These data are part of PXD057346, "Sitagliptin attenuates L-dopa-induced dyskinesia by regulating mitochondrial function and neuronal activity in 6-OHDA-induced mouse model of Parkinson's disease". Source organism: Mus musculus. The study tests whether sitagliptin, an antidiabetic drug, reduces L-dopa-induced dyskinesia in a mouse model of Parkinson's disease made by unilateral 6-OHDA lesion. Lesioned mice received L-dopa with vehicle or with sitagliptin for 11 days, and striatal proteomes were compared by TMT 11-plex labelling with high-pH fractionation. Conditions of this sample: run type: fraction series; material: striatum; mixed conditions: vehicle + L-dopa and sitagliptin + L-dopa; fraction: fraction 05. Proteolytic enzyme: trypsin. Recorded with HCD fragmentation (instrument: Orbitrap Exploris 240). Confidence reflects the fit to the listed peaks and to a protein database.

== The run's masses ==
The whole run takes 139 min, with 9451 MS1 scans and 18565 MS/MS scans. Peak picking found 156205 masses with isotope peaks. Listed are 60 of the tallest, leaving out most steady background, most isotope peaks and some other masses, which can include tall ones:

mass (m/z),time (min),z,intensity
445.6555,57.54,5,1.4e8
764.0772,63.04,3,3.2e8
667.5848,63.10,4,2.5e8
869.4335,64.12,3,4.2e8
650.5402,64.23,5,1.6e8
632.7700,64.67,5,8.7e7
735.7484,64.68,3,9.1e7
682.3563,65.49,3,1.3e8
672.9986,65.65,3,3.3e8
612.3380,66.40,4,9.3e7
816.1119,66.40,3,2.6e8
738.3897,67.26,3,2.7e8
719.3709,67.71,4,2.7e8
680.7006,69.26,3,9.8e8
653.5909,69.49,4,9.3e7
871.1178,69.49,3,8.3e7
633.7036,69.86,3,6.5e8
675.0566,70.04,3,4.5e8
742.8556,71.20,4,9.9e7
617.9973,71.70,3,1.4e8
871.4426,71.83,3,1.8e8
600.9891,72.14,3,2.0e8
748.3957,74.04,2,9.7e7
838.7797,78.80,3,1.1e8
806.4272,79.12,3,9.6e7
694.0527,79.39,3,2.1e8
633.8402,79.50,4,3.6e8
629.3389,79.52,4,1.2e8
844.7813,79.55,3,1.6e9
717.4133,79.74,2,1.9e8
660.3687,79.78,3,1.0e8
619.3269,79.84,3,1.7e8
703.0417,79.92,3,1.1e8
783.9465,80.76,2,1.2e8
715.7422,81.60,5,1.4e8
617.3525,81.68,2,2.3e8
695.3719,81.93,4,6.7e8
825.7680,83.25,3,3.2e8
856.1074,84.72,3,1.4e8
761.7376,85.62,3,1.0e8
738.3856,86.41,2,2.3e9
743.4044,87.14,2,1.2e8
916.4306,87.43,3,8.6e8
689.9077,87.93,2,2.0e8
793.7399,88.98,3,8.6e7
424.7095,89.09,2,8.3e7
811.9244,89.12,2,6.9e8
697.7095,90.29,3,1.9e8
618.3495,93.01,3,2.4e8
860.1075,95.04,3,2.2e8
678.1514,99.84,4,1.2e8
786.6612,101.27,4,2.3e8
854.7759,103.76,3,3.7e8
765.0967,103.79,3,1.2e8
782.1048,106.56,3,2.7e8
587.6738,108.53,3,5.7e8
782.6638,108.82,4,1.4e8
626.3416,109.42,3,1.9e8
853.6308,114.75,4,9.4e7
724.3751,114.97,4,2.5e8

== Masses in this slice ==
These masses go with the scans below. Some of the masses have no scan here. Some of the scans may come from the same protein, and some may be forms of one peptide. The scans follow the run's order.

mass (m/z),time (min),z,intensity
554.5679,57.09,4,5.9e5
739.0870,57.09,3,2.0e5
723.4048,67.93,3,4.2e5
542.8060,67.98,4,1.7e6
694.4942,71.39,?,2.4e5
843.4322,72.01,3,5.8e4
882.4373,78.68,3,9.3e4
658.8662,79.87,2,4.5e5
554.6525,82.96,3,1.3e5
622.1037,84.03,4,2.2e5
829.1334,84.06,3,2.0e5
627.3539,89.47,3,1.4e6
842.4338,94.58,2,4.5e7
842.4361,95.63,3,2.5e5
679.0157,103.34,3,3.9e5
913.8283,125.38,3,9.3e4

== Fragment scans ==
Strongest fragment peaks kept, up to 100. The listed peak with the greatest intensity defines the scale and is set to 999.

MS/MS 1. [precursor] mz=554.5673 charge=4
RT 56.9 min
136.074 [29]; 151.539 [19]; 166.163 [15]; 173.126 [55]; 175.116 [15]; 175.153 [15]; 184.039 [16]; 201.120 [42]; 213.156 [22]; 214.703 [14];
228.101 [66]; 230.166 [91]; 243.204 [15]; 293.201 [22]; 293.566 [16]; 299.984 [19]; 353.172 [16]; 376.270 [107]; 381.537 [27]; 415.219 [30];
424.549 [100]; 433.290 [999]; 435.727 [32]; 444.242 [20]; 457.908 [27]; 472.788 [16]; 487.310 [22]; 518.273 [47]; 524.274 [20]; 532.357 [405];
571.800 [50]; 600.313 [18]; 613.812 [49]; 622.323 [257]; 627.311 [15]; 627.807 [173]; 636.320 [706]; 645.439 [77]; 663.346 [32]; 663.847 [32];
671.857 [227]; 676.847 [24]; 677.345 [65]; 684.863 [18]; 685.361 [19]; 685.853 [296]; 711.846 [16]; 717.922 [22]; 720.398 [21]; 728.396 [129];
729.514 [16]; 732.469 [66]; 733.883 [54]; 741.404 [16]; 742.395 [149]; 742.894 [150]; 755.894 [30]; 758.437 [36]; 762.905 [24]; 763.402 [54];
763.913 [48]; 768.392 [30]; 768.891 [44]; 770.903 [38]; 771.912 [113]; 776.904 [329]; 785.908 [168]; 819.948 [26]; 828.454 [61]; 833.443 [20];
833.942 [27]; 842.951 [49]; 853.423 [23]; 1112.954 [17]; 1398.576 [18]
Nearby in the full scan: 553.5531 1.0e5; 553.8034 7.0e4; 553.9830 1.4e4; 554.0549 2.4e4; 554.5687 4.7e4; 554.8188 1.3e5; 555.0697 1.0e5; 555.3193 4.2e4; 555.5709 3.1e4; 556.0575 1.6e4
Peak annotations:
376.270: y(1)
433.290: y(2)
532.357: y(3)
645.439: y(4)
732.469: y(5)
487.310: b(2)
758.437: b(4)
444.242: b(5)++
571.800: b(8)++
381.537: b(8)+++
636.320: b(9)++
424.549: b(9)+++
685.853: b(10)++
742.395: b(11)++
785.908: b(12)++
524.274: b(12)+++
741.404: b(4)-NH3
435.727: b(5)-NH3++
627.311: b(9)-H2O++
627.807: b(9)-NH3++
676.847: b(10)-H2O++
677.345: b(10)-NH3++
733.883: b(11)-NH3++
776.904: b(12)-H2O++
833.443: b(13)-H2O++
833.942: b(13)-NH3++
173.126: internal LS-CO
201.120: internal LS
213.156: internal VL
230.166: whole tag
742.894: b(11)++ 13C
Candidate peptides:
- [TMT6plex]-TRRDEPTGEVLSLVGK[TMT6plex] | 99%
Source protein: U5 small nuclear ribonucleoprotein 200 kDa helicase (Snrnp200, Q6P4T2)

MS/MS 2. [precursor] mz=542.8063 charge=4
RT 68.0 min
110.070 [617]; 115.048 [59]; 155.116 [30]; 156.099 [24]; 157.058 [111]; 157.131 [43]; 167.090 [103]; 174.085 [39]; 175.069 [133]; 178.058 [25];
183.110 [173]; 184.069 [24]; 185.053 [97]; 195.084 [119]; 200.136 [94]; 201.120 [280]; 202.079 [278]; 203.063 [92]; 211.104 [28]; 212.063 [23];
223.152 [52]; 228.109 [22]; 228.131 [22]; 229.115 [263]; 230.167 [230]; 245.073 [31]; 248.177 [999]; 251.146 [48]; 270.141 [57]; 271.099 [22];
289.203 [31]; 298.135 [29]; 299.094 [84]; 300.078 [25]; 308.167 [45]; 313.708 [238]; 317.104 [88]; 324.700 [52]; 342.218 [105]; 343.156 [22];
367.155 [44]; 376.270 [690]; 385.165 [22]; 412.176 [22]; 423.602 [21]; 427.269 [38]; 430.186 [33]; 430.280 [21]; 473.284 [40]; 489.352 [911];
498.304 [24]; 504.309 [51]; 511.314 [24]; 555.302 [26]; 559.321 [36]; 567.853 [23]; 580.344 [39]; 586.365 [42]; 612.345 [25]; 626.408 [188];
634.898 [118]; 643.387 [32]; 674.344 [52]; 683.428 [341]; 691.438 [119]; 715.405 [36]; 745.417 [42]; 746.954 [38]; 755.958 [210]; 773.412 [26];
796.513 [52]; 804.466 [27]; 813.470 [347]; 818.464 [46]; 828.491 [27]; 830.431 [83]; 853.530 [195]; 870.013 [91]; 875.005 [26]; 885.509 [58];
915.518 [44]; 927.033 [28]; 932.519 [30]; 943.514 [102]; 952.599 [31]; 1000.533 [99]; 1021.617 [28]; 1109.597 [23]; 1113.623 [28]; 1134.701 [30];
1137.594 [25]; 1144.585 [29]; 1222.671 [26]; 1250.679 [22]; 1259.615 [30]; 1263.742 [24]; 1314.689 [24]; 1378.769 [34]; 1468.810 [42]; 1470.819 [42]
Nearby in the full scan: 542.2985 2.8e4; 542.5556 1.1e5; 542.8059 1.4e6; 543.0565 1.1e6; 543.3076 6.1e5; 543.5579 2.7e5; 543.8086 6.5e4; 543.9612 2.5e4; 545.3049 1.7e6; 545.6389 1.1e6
Peak annotations:
376.270: y(1)
489.352: y(2)
626.408: y(3)
313.708: y(3)++
683.428: y(4)
342.218: y(4)++
796.513: y(5)
853.530: y(6)
427.269: y(6)++
952.599: y(7)
1021.617: y(8)-H2O
511.314: y(8)-H2O++
1134.701: y(9)-H2O
567.853: y(9)-H2O++
1263.742: y(10)-H2O
1378.769: y(11)-H2O
430.280: a(2)
228.131: internal GLG
299.094: internal DSN-H2O
308.167: internal LGH
317.104: internal DSN
343.156: internal NLD
430.186: internal DSNL
110.070: imm. H
230.167: whole tag
Candidate peptides:
- [TMT6plex]-IDSNLDELSVGLGHLK[TMT6plex] | 90%
Source protein: Synaptosomal-associated protein 29 (Snap29, Q9ERB0)

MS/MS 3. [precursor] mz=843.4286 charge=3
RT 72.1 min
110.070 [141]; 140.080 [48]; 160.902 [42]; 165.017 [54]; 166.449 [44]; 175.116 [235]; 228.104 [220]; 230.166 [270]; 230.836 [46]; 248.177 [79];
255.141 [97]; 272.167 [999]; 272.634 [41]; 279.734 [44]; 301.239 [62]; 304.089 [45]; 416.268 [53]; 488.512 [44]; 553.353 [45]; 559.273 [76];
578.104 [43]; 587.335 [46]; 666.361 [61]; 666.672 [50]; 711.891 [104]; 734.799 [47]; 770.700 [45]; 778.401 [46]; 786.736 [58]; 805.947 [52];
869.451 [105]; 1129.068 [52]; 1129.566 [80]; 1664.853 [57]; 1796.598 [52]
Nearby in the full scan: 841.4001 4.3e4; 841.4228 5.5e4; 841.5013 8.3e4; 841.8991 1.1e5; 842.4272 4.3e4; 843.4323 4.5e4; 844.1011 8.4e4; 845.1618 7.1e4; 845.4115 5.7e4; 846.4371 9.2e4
Peak annotations:
175.116: y(1)
272.167: y(2)
416.268: b(2)
666.361: b(4)
711.891: b(9)++
869.451: b(11)++
1129.068: b(15)++
255.141: y(2)-NH3
301.239: a(1)
230.166: whole tag
1129.566: b(15)++ 13C
Candidate peptides:
- [TMT6plex]-VSYSLNGK[TMT6plex]DWEYIQDPR | 90%
Source protein: Neuropilin-2 (Nrp2, O35375)

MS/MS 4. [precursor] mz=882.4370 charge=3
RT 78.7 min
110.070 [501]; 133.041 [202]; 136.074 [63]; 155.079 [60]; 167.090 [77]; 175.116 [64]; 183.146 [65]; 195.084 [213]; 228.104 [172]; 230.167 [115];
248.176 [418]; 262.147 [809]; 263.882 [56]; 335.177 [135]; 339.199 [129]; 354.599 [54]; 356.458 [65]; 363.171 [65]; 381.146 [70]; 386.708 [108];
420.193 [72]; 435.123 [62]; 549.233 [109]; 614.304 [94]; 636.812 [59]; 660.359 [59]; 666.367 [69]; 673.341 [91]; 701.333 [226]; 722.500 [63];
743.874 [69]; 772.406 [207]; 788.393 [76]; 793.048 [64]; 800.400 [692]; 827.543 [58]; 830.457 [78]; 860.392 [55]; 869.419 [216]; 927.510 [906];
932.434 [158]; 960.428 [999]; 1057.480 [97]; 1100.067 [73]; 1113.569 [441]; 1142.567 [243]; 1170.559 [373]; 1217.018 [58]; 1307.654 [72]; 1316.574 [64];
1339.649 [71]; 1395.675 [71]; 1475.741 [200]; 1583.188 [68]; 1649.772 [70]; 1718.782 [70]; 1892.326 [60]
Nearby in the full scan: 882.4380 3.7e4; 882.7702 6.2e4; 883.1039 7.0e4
Peak annotations:
175.116: y(1)
262.147: y(2)
660.359: y(6)
830.457: y(8)
927.510: y(9)
1113.569: y(11)
1307.654: y(13)
1475.741: y(15)
614.304: b(3)
701.333: b(4)
800.400: b(5)
960.428: b(6)
1057.480: b(7)
1170.559: b(8)
1395.675: b(11)
1718.782: b(14)
673.341: a(4)
772.406: a(5)
932.434: a(6)
1142.567: a(8)
155.079: internal PG
167.090: internal GH-CO
195.084: internal GH
339.199: internal LPAG
363.171: internal PAGH
381.146: internal GHGE
420.193: internal PAGHG
549.233: internal PAGHGE
110.070: imm. H
133.041: imm. C(cam)
230.167: whole tag
Candidate peptides:
- [TMT6plex]-Q[Ammonia-loss]WSSVC[Carbamidomethyl]PLPAGHGEPGIAVLDSR | 70%
- something else | 30%
Source protein: Kelch-like protein 22 (Klhl22, Q99JN2), if the peptide is right

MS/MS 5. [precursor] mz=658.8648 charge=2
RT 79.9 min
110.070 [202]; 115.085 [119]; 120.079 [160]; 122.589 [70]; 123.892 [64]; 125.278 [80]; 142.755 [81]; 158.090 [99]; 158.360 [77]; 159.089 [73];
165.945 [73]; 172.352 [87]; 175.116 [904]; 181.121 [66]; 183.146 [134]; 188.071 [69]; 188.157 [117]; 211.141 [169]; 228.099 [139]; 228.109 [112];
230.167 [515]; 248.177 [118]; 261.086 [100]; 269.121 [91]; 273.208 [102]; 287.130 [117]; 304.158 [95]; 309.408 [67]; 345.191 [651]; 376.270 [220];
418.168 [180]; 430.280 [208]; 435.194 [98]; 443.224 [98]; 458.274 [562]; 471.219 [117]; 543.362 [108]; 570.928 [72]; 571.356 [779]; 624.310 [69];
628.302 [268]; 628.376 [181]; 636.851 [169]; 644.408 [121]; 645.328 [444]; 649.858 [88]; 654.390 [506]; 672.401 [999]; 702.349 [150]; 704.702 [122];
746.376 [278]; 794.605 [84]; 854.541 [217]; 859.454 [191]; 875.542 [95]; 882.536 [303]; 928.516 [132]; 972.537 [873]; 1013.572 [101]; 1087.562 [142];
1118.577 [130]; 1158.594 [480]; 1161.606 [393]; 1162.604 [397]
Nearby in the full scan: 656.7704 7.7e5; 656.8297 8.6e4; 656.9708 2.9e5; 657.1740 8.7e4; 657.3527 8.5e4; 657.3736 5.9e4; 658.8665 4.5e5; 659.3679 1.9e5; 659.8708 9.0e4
Peak annotations:
175.116: y(1)
304.158: y(2)
435.194: y(3)
645.328: y(5)
746.376: y(6)
859.454: y(7)
972.537: y(8)
345.191: b(1)
458.274: b(2)
571.356: b(3)
672.401: b(4)
882.536: b(6)
1013.572: b(7)
158.090: y(1)-NH3
287.130: y(2)-NH3
418.168: y(3)-NH3
628.302: y(5)-NH3
654.390: b(4)-H2O
430.280: a(2)
543.362: a(3)
644.408: a(4)
854.541: a(6)
649.858: p-H2O++
183.146: internal PL-CO
211.141: internal PL
261.086: internal ME
443.224: internal TPLM
471.219: internal PLME
230.167: whole tag
Candidate peptides:
- [TMT6plex]-DLLTPLMER | 99%
Source protein: Exportin-T (Xpot, Q9CRT8)

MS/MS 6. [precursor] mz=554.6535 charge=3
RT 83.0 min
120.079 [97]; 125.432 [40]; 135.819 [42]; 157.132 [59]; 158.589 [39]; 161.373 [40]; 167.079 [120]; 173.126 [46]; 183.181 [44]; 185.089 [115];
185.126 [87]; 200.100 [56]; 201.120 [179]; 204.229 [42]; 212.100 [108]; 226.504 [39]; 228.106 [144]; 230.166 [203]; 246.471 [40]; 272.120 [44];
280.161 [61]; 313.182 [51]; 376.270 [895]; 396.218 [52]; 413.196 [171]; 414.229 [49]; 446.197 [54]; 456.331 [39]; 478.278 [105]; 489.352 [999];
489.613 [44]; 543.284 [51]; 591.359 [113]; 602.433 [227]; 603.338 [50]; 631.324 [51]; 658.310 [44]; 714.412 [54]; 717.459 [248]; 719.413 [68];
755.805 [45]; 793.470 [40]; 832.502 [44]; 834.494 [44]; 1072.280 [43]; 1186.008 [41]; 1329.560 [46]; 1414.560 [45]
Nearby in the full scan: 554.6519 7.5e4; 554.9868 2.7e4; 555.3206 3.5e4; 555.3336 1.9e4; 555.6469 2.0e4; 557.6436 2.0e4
Peak annotations:
376.270: y(1)
489.352: y(2)
602.433: y(3)
717.459: y(4)
185.126: b(2)
313.182: b(3)
414.229: b(4)
396.218: b(4)-H2O
543.284: b(5)-H2O
157.132: a(2)
167.079: internal SP-H2O
173.126: internal SI-CO
185.089: internal SP
200.100: internal AQ
201.120: internal SI
272.120: internal SPS
413.196: internal PSID
120.079: imm. F
230.166: whole tag
Candidate peptides:
- LAQTFSPSIDILK[TMT6plex] | 99%
Source protein: Threonine synthase-like 1 (Thnsl1, Q8BH55)

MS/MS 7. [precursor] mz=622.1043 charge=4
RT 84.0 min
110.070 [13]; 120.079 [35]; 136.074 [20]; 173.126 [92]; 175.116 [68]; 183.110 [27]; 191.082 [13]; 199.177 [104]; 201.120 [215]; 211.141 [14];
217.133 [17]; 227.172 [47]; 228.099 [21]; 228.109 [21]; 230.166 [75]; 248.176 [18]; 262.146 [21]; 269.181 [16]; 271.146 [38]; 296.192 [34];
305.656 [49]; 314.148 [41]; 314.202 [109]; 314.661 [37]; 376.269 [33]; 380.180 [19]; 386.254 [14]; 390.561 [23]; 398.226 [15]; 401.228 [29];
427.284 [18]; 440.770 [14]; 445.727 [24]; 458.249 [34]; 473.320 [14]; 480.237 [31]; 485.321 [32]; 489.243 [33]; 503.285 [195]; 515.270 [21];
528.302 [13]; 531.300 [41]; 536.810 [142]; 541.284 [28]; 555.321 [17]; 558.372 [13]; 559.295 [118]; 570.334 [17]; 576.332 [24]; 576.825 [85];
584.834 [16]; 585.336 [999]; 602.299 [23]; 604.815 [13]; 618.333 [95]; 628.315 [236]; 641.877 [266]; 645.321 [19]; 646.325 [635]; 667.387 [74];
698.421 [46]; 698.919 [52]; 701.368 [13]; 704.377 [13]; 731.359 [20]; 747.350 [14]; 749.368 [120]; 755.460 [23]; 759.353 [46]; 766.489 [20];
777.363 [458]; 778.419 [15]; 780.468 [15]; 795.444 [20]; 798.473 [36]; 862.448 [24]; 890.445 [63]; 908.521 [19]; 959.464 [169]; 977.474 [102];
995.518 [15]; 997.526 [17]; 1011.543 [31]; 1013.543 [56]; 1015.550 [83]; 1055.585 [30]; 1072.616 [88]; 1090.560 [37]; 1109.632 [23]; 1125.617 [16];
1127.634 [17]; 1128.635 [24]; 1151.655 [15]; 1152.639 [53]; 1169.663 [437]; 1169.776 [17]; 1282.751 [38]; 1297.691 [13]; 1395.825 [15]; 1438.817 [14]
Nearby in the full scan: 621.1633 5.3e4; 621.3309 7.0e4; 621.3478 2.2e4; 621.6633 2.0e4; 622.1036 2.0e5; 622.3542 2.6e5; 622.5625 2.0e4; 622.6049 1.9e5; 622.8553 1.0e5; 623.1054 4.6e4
Peak annotations:
175.116: y(1)
262.146: y(2)
503.285: y(4)
1072.616: y(7)
536.810: y(7)++
1169.663: y(8)
585.336: y(8)++
390.561: y(8)+++
1282.751: y(9)
641.877: y(9)++
1395.825: y(10)
698.421: y(10)++
798.473: y(12)++
401.228: b(2)
458.249: b(3)
559.295: b(4)
646.325: b(5)
777.363: b(6)
890.445: b(7)
977.474: b(8)
1090.560: b(9)
1055.585: y(7)-NH3
528.302: y(7)-NH3++
1151.655: y(8)-H2O
1152.639: y(8)-NH3
576.332: y(8)-H2O++
576.825: y(8)-NH3++
541.284: b(4)-H2O
628.315: b(5)-H2O
759.353: b(6)-H2O
959.464: b(8)-H2O
531.300: a(4)
618.333: a(5)
749.368: a(6)
862.448: a(7)
173.126: internal IS-CO
183.110: internal IS-H2O
199.177: internal LI-CO
201.120: internal IS
211.141: internal IP
227.172: internal LI
296.192: internal ISL-H2O
314.202: internal ISL
427.284: internal ISLI
570.334: internal PK[TMT6plex]D
667.387: internal PPK[TMT6plex]D
795.444: internal PPK[TMT6plex]DQ
908.521: internal PPK[TMT6plex]DQI
230.166: whole tag
698.919: y(10)++ 13C
Candidate peptides:
- [TMT6plex]-GNGTSMISLIIPPK[TMT6plex]DQISR | 99%
Source protein: Eukaryotic peptide chain release factor subunit 1 (Etf1, Q8BWY3)

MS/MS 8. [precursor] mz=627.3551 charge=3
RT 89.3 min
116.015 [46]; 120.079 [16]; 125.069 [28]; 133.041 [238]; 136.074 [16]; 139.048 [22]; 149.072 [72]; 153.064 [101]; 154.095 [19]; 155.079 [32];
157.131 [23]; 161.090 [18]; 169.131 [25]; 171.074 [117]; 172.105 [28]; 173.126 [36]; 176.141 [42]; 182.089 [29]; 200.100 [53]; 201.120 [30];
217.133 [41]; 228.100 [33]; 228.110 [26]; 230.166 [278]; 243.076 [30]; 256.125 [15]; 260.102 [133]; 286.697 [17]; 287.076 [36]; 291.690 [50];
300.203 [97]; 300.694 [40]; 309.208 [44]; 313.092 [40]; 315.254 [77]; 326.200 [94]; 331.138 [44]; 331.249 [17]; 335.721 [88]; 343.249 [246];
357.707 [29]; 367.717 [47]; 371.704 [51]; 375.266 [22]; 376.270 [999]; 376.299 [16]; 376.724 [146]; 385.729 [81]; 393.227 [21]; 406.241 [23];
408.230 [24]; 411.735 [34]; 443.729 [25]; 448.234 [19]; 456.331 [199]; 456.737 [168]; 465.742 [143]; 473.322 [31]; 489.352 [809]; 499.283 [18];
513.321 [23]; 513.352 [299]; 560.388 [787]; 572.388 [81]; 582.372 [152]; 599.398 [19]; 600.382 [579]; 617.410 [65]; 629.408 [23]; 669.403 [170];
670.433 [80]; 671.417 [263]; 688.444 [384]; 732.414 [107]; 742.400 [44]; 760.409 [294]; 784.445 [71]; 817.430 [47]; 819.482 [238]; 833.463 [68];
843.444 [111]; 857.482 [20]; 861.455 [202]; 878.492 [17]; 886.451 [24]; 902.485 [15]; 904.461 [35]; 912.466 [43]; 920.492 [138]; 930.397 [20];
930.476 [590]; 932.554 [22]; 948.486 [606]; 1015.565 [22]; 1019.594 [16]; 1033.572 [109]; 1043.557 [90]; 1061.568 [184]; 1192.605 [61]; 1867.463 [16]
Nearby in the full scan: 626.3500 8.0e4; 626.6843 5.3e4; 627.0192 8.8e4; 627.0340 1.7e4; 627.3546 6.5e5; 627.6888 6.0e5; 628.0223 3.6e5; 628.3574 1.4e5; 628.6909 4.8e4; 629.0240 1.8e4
Peak annotations:
376.270: y(1)
489.352: y(2)
560.388: y(3)
688.444: y(4)
819.482: y(5)
1019.594: y(7)
343.249: b(1)
456.331: b(2)
513.352: b(3)
600.382: b(4)
760.409: b(5)
861.455: b(6)
948.486: b(7)
1061.568: b(8)
1192.605: b(9)
670.433: y(4)-H2O
671.417: y(4)-NH3
582.372: b(4)-H2O
742.400: b(5)-H2O
843.444: b(6)-H2O
930.476: b(7)-H2O
1043.557: b(8)-H2O
315.254: a(1)
572.388: a(4)
732.414: a(5)
833.463: a(6)
920.492: a(7)
1033.572: a(8)
172.105: internal QA-CO
173.126: internal SL-CO
200.100: internal QA
201.120: internal SL
260.102: internal MQ
331.138: internal MQA
133.041: imm. C(cam)
230.166: whole tag
Candidate peptides:
- [TMT6plex]-ILGSC[Carbamidomethyl]TSLMQAIK[TMT6plex] | 99%
Source protein: Huntingtin-interacting protein 1 (Hip1, Q8VD75)

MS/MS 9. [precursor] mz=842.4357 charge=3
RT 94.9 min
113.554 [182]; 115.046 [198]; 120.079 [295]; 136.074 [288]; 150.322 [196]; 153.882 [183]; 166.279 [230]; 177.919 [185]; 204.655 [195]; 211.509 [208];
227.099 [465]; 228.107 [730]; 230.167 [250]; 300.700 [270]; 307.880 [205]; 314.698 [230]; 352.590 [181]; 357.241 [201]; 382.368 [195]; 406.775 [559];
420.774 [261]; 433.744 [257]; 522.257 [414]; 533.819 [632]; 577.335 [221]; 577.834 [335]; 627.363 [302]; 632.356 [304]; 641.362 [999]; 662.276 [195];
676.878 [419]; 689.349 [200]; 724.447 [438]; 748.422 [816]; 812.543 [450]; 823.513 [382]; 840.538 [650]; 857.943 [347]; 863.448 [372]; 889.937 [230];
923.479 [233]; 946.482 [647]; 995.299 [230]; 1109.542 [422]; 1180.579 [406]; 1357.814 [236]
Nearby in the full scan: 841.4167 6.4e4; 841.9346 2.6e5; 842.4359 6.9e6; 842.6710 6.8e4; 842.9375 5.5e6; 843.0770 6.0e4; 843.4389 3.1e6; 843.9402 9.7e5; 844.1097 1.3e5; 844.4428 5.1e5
Peak annotations:
522.257: y(4)
748.422: y(6)
863.448: y(7)
314.698: b(3)++
840.538: b(5)
420.774: b(5)++
533.819: b(7)++
577.335: b(8)++
641.362: b(9)++
676.878: b(10)++
946.482: y(8)-CH4SO
1109.542: y(9)-CH4SO
1180.579: y(10)-CH4SO
724.447: b(4)-NH3
823.513: b(5)-NH3
632.356: b(9)-H2O++
812.543: a(5)
227.099: internal PE
120.079: imm. F
136.074: imm. Y
230.167: whole tag
Candidate peptides:
- [TMT6plex]-IRELVPESQAYM[Oxidation]DLLAFER | 99%
Source protein: SWI/SNF-related matrix-associated actin-dependent regulator of chromatin subfamily D member 1 (Smarcd1, Q61466) (or a close relative)

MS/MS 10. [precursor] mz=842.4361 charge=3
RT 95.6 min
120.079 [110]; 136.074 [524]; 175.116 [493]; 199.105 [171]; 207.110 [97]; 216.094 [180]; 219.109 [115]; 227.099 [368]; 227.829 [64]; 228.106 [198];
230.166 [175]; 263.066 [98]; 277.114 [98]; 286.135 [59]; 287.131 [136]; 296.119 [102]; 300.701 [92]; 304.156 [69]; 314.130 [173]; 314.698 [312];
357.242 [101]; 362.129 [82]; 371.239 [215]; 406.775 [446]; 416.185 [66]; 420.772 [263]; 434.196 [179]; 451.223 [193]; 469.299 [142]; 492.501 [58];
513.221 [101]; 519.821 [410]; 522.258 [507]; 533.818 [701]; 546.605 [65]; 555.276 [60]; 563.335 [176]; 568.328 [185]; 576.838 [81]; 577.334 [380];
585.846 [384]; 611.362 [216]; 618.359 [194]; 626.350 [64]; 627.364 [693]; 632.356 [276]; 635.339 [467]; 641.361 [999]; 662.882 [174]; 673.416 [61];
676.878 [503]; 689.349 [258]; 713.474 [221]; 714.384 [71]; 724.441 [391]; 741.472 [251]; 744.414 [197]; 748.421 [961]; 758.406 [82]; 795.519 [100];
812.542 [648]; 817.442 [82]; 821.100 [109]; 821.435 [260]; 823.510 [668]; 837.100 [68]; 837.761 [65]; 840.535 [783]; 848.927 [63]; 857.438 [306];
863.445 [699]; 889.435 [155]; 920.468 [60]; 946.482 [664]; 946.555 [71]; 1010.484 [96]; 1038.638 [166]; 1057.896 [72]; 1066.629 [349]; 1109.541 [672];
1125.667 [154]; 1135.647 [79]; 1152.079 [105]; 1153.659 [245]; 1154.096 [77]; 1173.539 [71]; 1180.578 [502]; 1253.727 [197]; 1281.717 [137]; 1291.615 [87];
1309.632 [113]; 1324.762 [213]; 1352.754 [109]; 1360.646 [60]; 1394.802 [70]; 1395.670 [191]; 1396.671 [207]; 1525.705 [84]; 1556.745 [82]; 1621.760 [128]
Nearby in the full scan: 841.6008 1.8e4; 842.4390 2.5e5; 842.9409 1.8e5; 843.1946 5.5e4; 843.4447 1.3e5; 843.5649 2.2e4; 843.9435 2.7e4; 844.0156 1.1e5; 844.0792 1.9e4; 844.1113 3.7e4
The same precursor as scan 9. The peaks in common include that scan's b(5)++, b(7)++, b(8)++, b(9)++, b(10)++, y(4), y(6) and y(7).
Peak annotations:
175.116: y(1)
304.156: y(2)
451.223: y(3)
522.258: y(4)
635.339: y(5)
748.421: y(6)
863.445: y(7)
1010.484: y(8)
1173.539: y(9)
314.698: b(3)++
741.472: b(4)
371.239: b(4)++
840.535: b(5)
420.772: b(5)++
469.299: b(6)++
1066.629: b(7)
533.818: b(7)++
1153.659: b(8)
577.334: b(8)++
1281.717: b(9)
641.361: b(9)++
1352.754: b(10)
676.878: b(10)++
758.406: b(11)++
889.435: b(13)++
287.131: y(2)-NH3
434.196: y(3)-NH3
946.482: y(8)-CH4SO
1109.541: y(9)-CH4SO
1180.578: y(10)-CH4SO
1395.670: y(12)-CH4SO
1621.760: y(14)-CH4SO
611.362: b(3)-NH3
724.441: b(4)-NH3
823.510: b(5)-NH3
1135.647: b(8)-H2O
568.328: b(8)-H2O++
632.356: b(9)-H2O++
713.474: a(4)
812.542: a(5)
1038.638: a(7)
1125.667: a(8)
1253.727: a(9)
1324.762: a(10)
821.100: p-CH4SO+++
199.105: internal PE-CO
216.094: internal SQ
219.109: internal AF
227.099: internal PE
263.066: internal M[Oxidation]D
277.114: internal FE
296.119: internal PES-H2O
314.130: internal PES
513.221: internal PESQA
120.079: imm. F
136.074: imm. Y
230.166: whole tag
821.435: p-CH4SO+++ 13C
1396.671: y(12)-CH4SO 13C
Candidate peptides:
- [TMT6plex]-IRELVPESQAYM[Oxidation]DLLAFER | 99%
Source protein: SWI/SNF-related matrix-associated actin-dependent regulator of chromatin subfamily D member 1 (Smarcd1, Q61466) (or a close relative)

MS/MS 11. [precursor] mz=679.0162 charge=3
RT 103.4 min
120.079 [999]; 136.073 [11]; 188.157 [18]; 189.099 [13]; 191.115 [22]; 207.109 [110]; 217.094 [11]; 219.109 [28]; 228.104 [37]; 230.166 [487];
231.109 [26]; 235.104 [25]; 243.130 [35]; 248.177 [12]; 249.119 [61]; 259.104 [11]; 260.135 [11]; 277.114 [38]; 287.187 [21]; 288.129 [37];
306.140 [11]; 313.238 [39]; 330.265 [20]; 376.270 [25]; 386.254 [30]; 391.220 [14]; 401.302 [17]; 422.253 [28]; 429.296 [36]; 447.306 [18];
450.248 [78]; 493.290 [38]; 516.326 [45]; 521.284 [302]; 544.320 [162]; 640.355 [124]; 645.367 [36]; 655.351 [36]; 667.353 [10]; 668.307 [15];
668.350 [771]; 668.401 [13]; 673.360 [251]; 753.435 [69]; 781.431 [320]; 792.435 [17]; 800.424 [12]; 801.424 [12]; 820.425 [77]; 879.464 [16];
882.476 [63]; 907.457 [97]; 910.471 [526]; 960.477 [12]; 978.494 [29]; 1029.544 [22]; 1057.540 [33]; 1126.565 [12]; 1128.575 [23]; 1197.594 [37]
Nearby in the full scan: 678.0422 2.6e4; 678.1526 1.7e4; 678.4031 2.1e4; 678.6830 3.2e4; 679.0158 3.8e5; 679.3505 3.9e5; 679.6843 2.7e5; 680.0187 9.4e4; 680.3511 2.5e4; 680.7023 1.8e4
Peak annotations:
376.270: y(1)
447.306: y(2)
544.320: y(3)
673.360: y(4)
820.425: y(5)
907.457: y(6)
978.494: y(7)
287.187: b(1)
450.248: b(2)
521.284: b(3)
668.350: b(4)
781.431: b(5)
910.471: b(6)
1057.540: b(7)
1128.575: b(8)
429.296: y(2)-H2O
655.351: y(4)-H2O
960.477: y(7)-H2O
1197.594: b(9)-H2O
422.253: a(2)
493.290: a(3)
640.355: a(4)
753.435: a(5)
882.476: a(6)
1029.544: a(7)
191.115: internal AF-CO
207.109: internal YA-CO
219.109: internal AF
235.104: internal YA
243.130: internal IE
249.119: internal EF-CO
259.104: internal EF-H2O
277.114: internal EF
288.129: internal FAS-H2O
306.140: internal FAS
120.079: imm. F
136.073: imm. Y
230.166: whole tag
Candidate peptides:
- [TMT6plex]-GYAFIEFASFED[Dehydrated]AK[TMT6plex] | 90%
Source protein: Nucleolin (Ncl, P09405)

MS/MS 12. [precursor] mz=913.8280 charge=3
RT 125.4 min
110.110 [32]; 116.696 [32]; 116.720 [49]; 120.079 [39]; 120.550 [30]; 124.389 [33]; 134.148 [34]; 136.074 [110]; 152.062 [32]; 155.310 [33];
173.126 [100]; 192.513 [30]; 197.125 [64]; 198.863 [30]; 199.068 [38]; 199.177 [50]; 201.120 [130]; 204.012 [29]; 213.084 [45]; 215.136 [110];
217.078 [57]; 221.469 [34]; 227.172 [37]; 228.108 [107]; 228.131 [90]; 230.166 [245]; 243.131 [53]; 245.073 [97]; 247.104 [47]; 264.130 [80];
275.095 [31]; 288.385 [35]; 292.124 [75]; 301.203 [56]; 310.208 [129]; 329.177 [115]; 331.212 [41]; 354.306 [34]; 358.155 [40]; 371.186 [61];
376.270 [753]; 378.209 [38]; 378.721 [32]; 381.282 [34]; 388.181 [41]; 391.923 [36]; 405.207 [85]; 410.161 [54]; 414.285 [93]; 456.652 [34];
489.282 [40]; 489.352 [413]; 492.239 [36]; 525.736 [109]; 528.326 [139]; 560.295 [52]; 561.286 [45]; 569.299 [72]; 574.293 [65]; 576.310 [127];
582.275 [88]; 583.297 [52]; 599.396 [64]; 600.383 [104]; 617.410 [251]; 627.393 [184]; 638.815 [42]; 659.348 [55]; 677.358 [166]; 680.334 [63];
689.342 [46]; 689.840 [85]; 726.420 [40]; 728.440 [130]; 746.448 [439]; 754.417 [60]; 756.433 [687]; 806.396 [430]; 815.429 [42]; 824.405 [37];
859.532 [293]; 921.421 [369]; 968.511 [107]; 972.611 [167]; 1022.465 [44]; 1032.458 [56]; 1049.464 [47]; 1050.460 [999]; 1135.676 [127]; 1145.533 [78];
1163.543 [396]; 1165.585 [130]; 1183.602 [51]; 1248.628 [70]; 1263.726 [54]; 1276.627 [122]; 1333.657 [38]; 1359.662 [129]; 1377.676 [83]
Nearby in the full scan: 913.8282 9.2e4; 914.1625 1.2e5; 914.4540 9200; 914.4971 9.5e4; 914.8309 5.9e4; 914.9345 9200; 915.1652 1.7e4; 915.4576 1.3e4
Peak annotations:
376.270: y(1)
489.352: y(2)
617.410: y(3)
746.448: y(4)
859.532: y(5)
972.611: y(6)
1135.676: y(7)
1263.726: y(8)
331.212: b(1)
489.282: b(3)
576.310: b(4)
677.358: b(5)
806.396: b(6)
921.421: b(7)
1050.460: b(8)
1163.543: b(9)
1276.627: b(10)
1377.676: b(11)
599.396: y(3)-H2O
600.383: y(3)-NH3
728.440: y(4)-H2O
659.348: b(5)-H2O
1032.458: b(8)-H2O
1145.533: b(9)-H2O
1359.662: b(11)-H2O
1022.465: a(8)
1248.628: a(10)
173.126: internal TV-CO
197.125: internal LT-H2O
199.177: internal IL-CO
201.120: internal TV
215.136: internal LT
217.078: internal EN[Deamidated]-CO
227.172: internal IL
228.131: internal VQ
243.131: internal EI
245.073: internal EN[Deamidated]
264.130: internal QY-CO
292.124: internal QY
329.177: internal TVQ
358.155: internal N[Deamidated]EI
371.186: internal LEQ
405.207: internal QYL
492.239: internal TVQY
136.074: imm. Y
230.166: whole tag
Candidate peptides:
- [TMT6plex]-TTGSTEN[Deamidated]EILTVQYLLEQIK[TMT6plex] | 99%
Source protein: Endoplasmic reticulum metallopeptidase 1 (Ermp1, Q3UVK0)

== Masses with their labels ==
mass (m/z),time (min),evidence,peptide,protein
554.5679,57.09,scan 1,[TMT6plex]-TRRDEPTGEVLSLVGK[TMT6plex],Snrnp200
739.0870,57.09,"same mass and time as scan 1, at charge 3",[TMT6plex]-TRRDEPTGEVLSLVGK[TMT6plex],Snrnp200
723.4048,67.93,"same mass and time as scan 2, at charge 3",[TMT6plex]-IDSNLDELSVGLGHLK[TMT6plex],Snap29
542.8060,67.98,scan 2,[TMT6plex]-IDSNLDELSVGLGHLK[TMT6plex],Snap29
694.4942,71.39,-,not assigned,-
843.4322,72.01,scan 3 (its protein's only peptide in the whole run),[TMT6plex]-VSYSLNGK[TMT6plex]DWEYIQDPR,Nrp2 (rests on one peptide)
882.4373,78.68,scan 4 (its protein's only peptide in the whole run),[TMT6plex]-Q[Ammonia-loss]WSSVC[Carbamidomethyl]PLPAGHGEPGIAVLDSR (uncertain),"Klhl22, if the peptide is right (rests on one peptide)"
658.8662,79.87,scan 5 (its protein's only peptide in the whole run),[TMT6plex]-DLLTPLMER,Xpot (rests on one peptide)
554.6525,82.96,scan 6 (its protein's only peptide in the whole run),LAQTFSPSIDILK[TMT6plex],Thnsl1 (rests on one peptide)
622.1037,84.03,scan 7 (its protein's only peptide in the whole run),[TMT6plex]-GNGTSMISLIIPPK[TMT6plex]DQISR,Etf1 (rests on one peptide)
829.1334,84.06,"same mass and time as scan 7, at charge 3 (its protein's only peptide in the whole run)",[TMT6plex]-GNGTSMISLIIPPK[TMT6plex]DQISR,Etf1 (rests on one peptide)
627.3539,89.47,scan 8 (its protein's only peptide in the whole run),[TMT6plex]-ILGSC[Carbamidomethyl]TSLMQAIK[TMT6plex],Hip1 (rests on one peptide)
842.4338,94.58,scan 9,[TMT6plex]-IRELVPESQAYM[Oxidation]DLLAFER,Smarcd1 (or a close relative)
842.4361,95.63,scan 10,[TMT6plex]-IRELVPESQAYM[Oxidation]DLLAFER,Smarcd1 (or a close relative)
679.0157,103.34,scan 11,[TMT6plex]-GYAFIEFASFED[Dehydrated]AK[TMT6plex],Ncl
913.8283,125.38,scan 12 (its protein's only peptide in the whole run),[TMT6plex]-TTGSTEN[Deamidated]EILTVQYLLEQIK[TMT6plex],Ermp1 (rests on one peptide)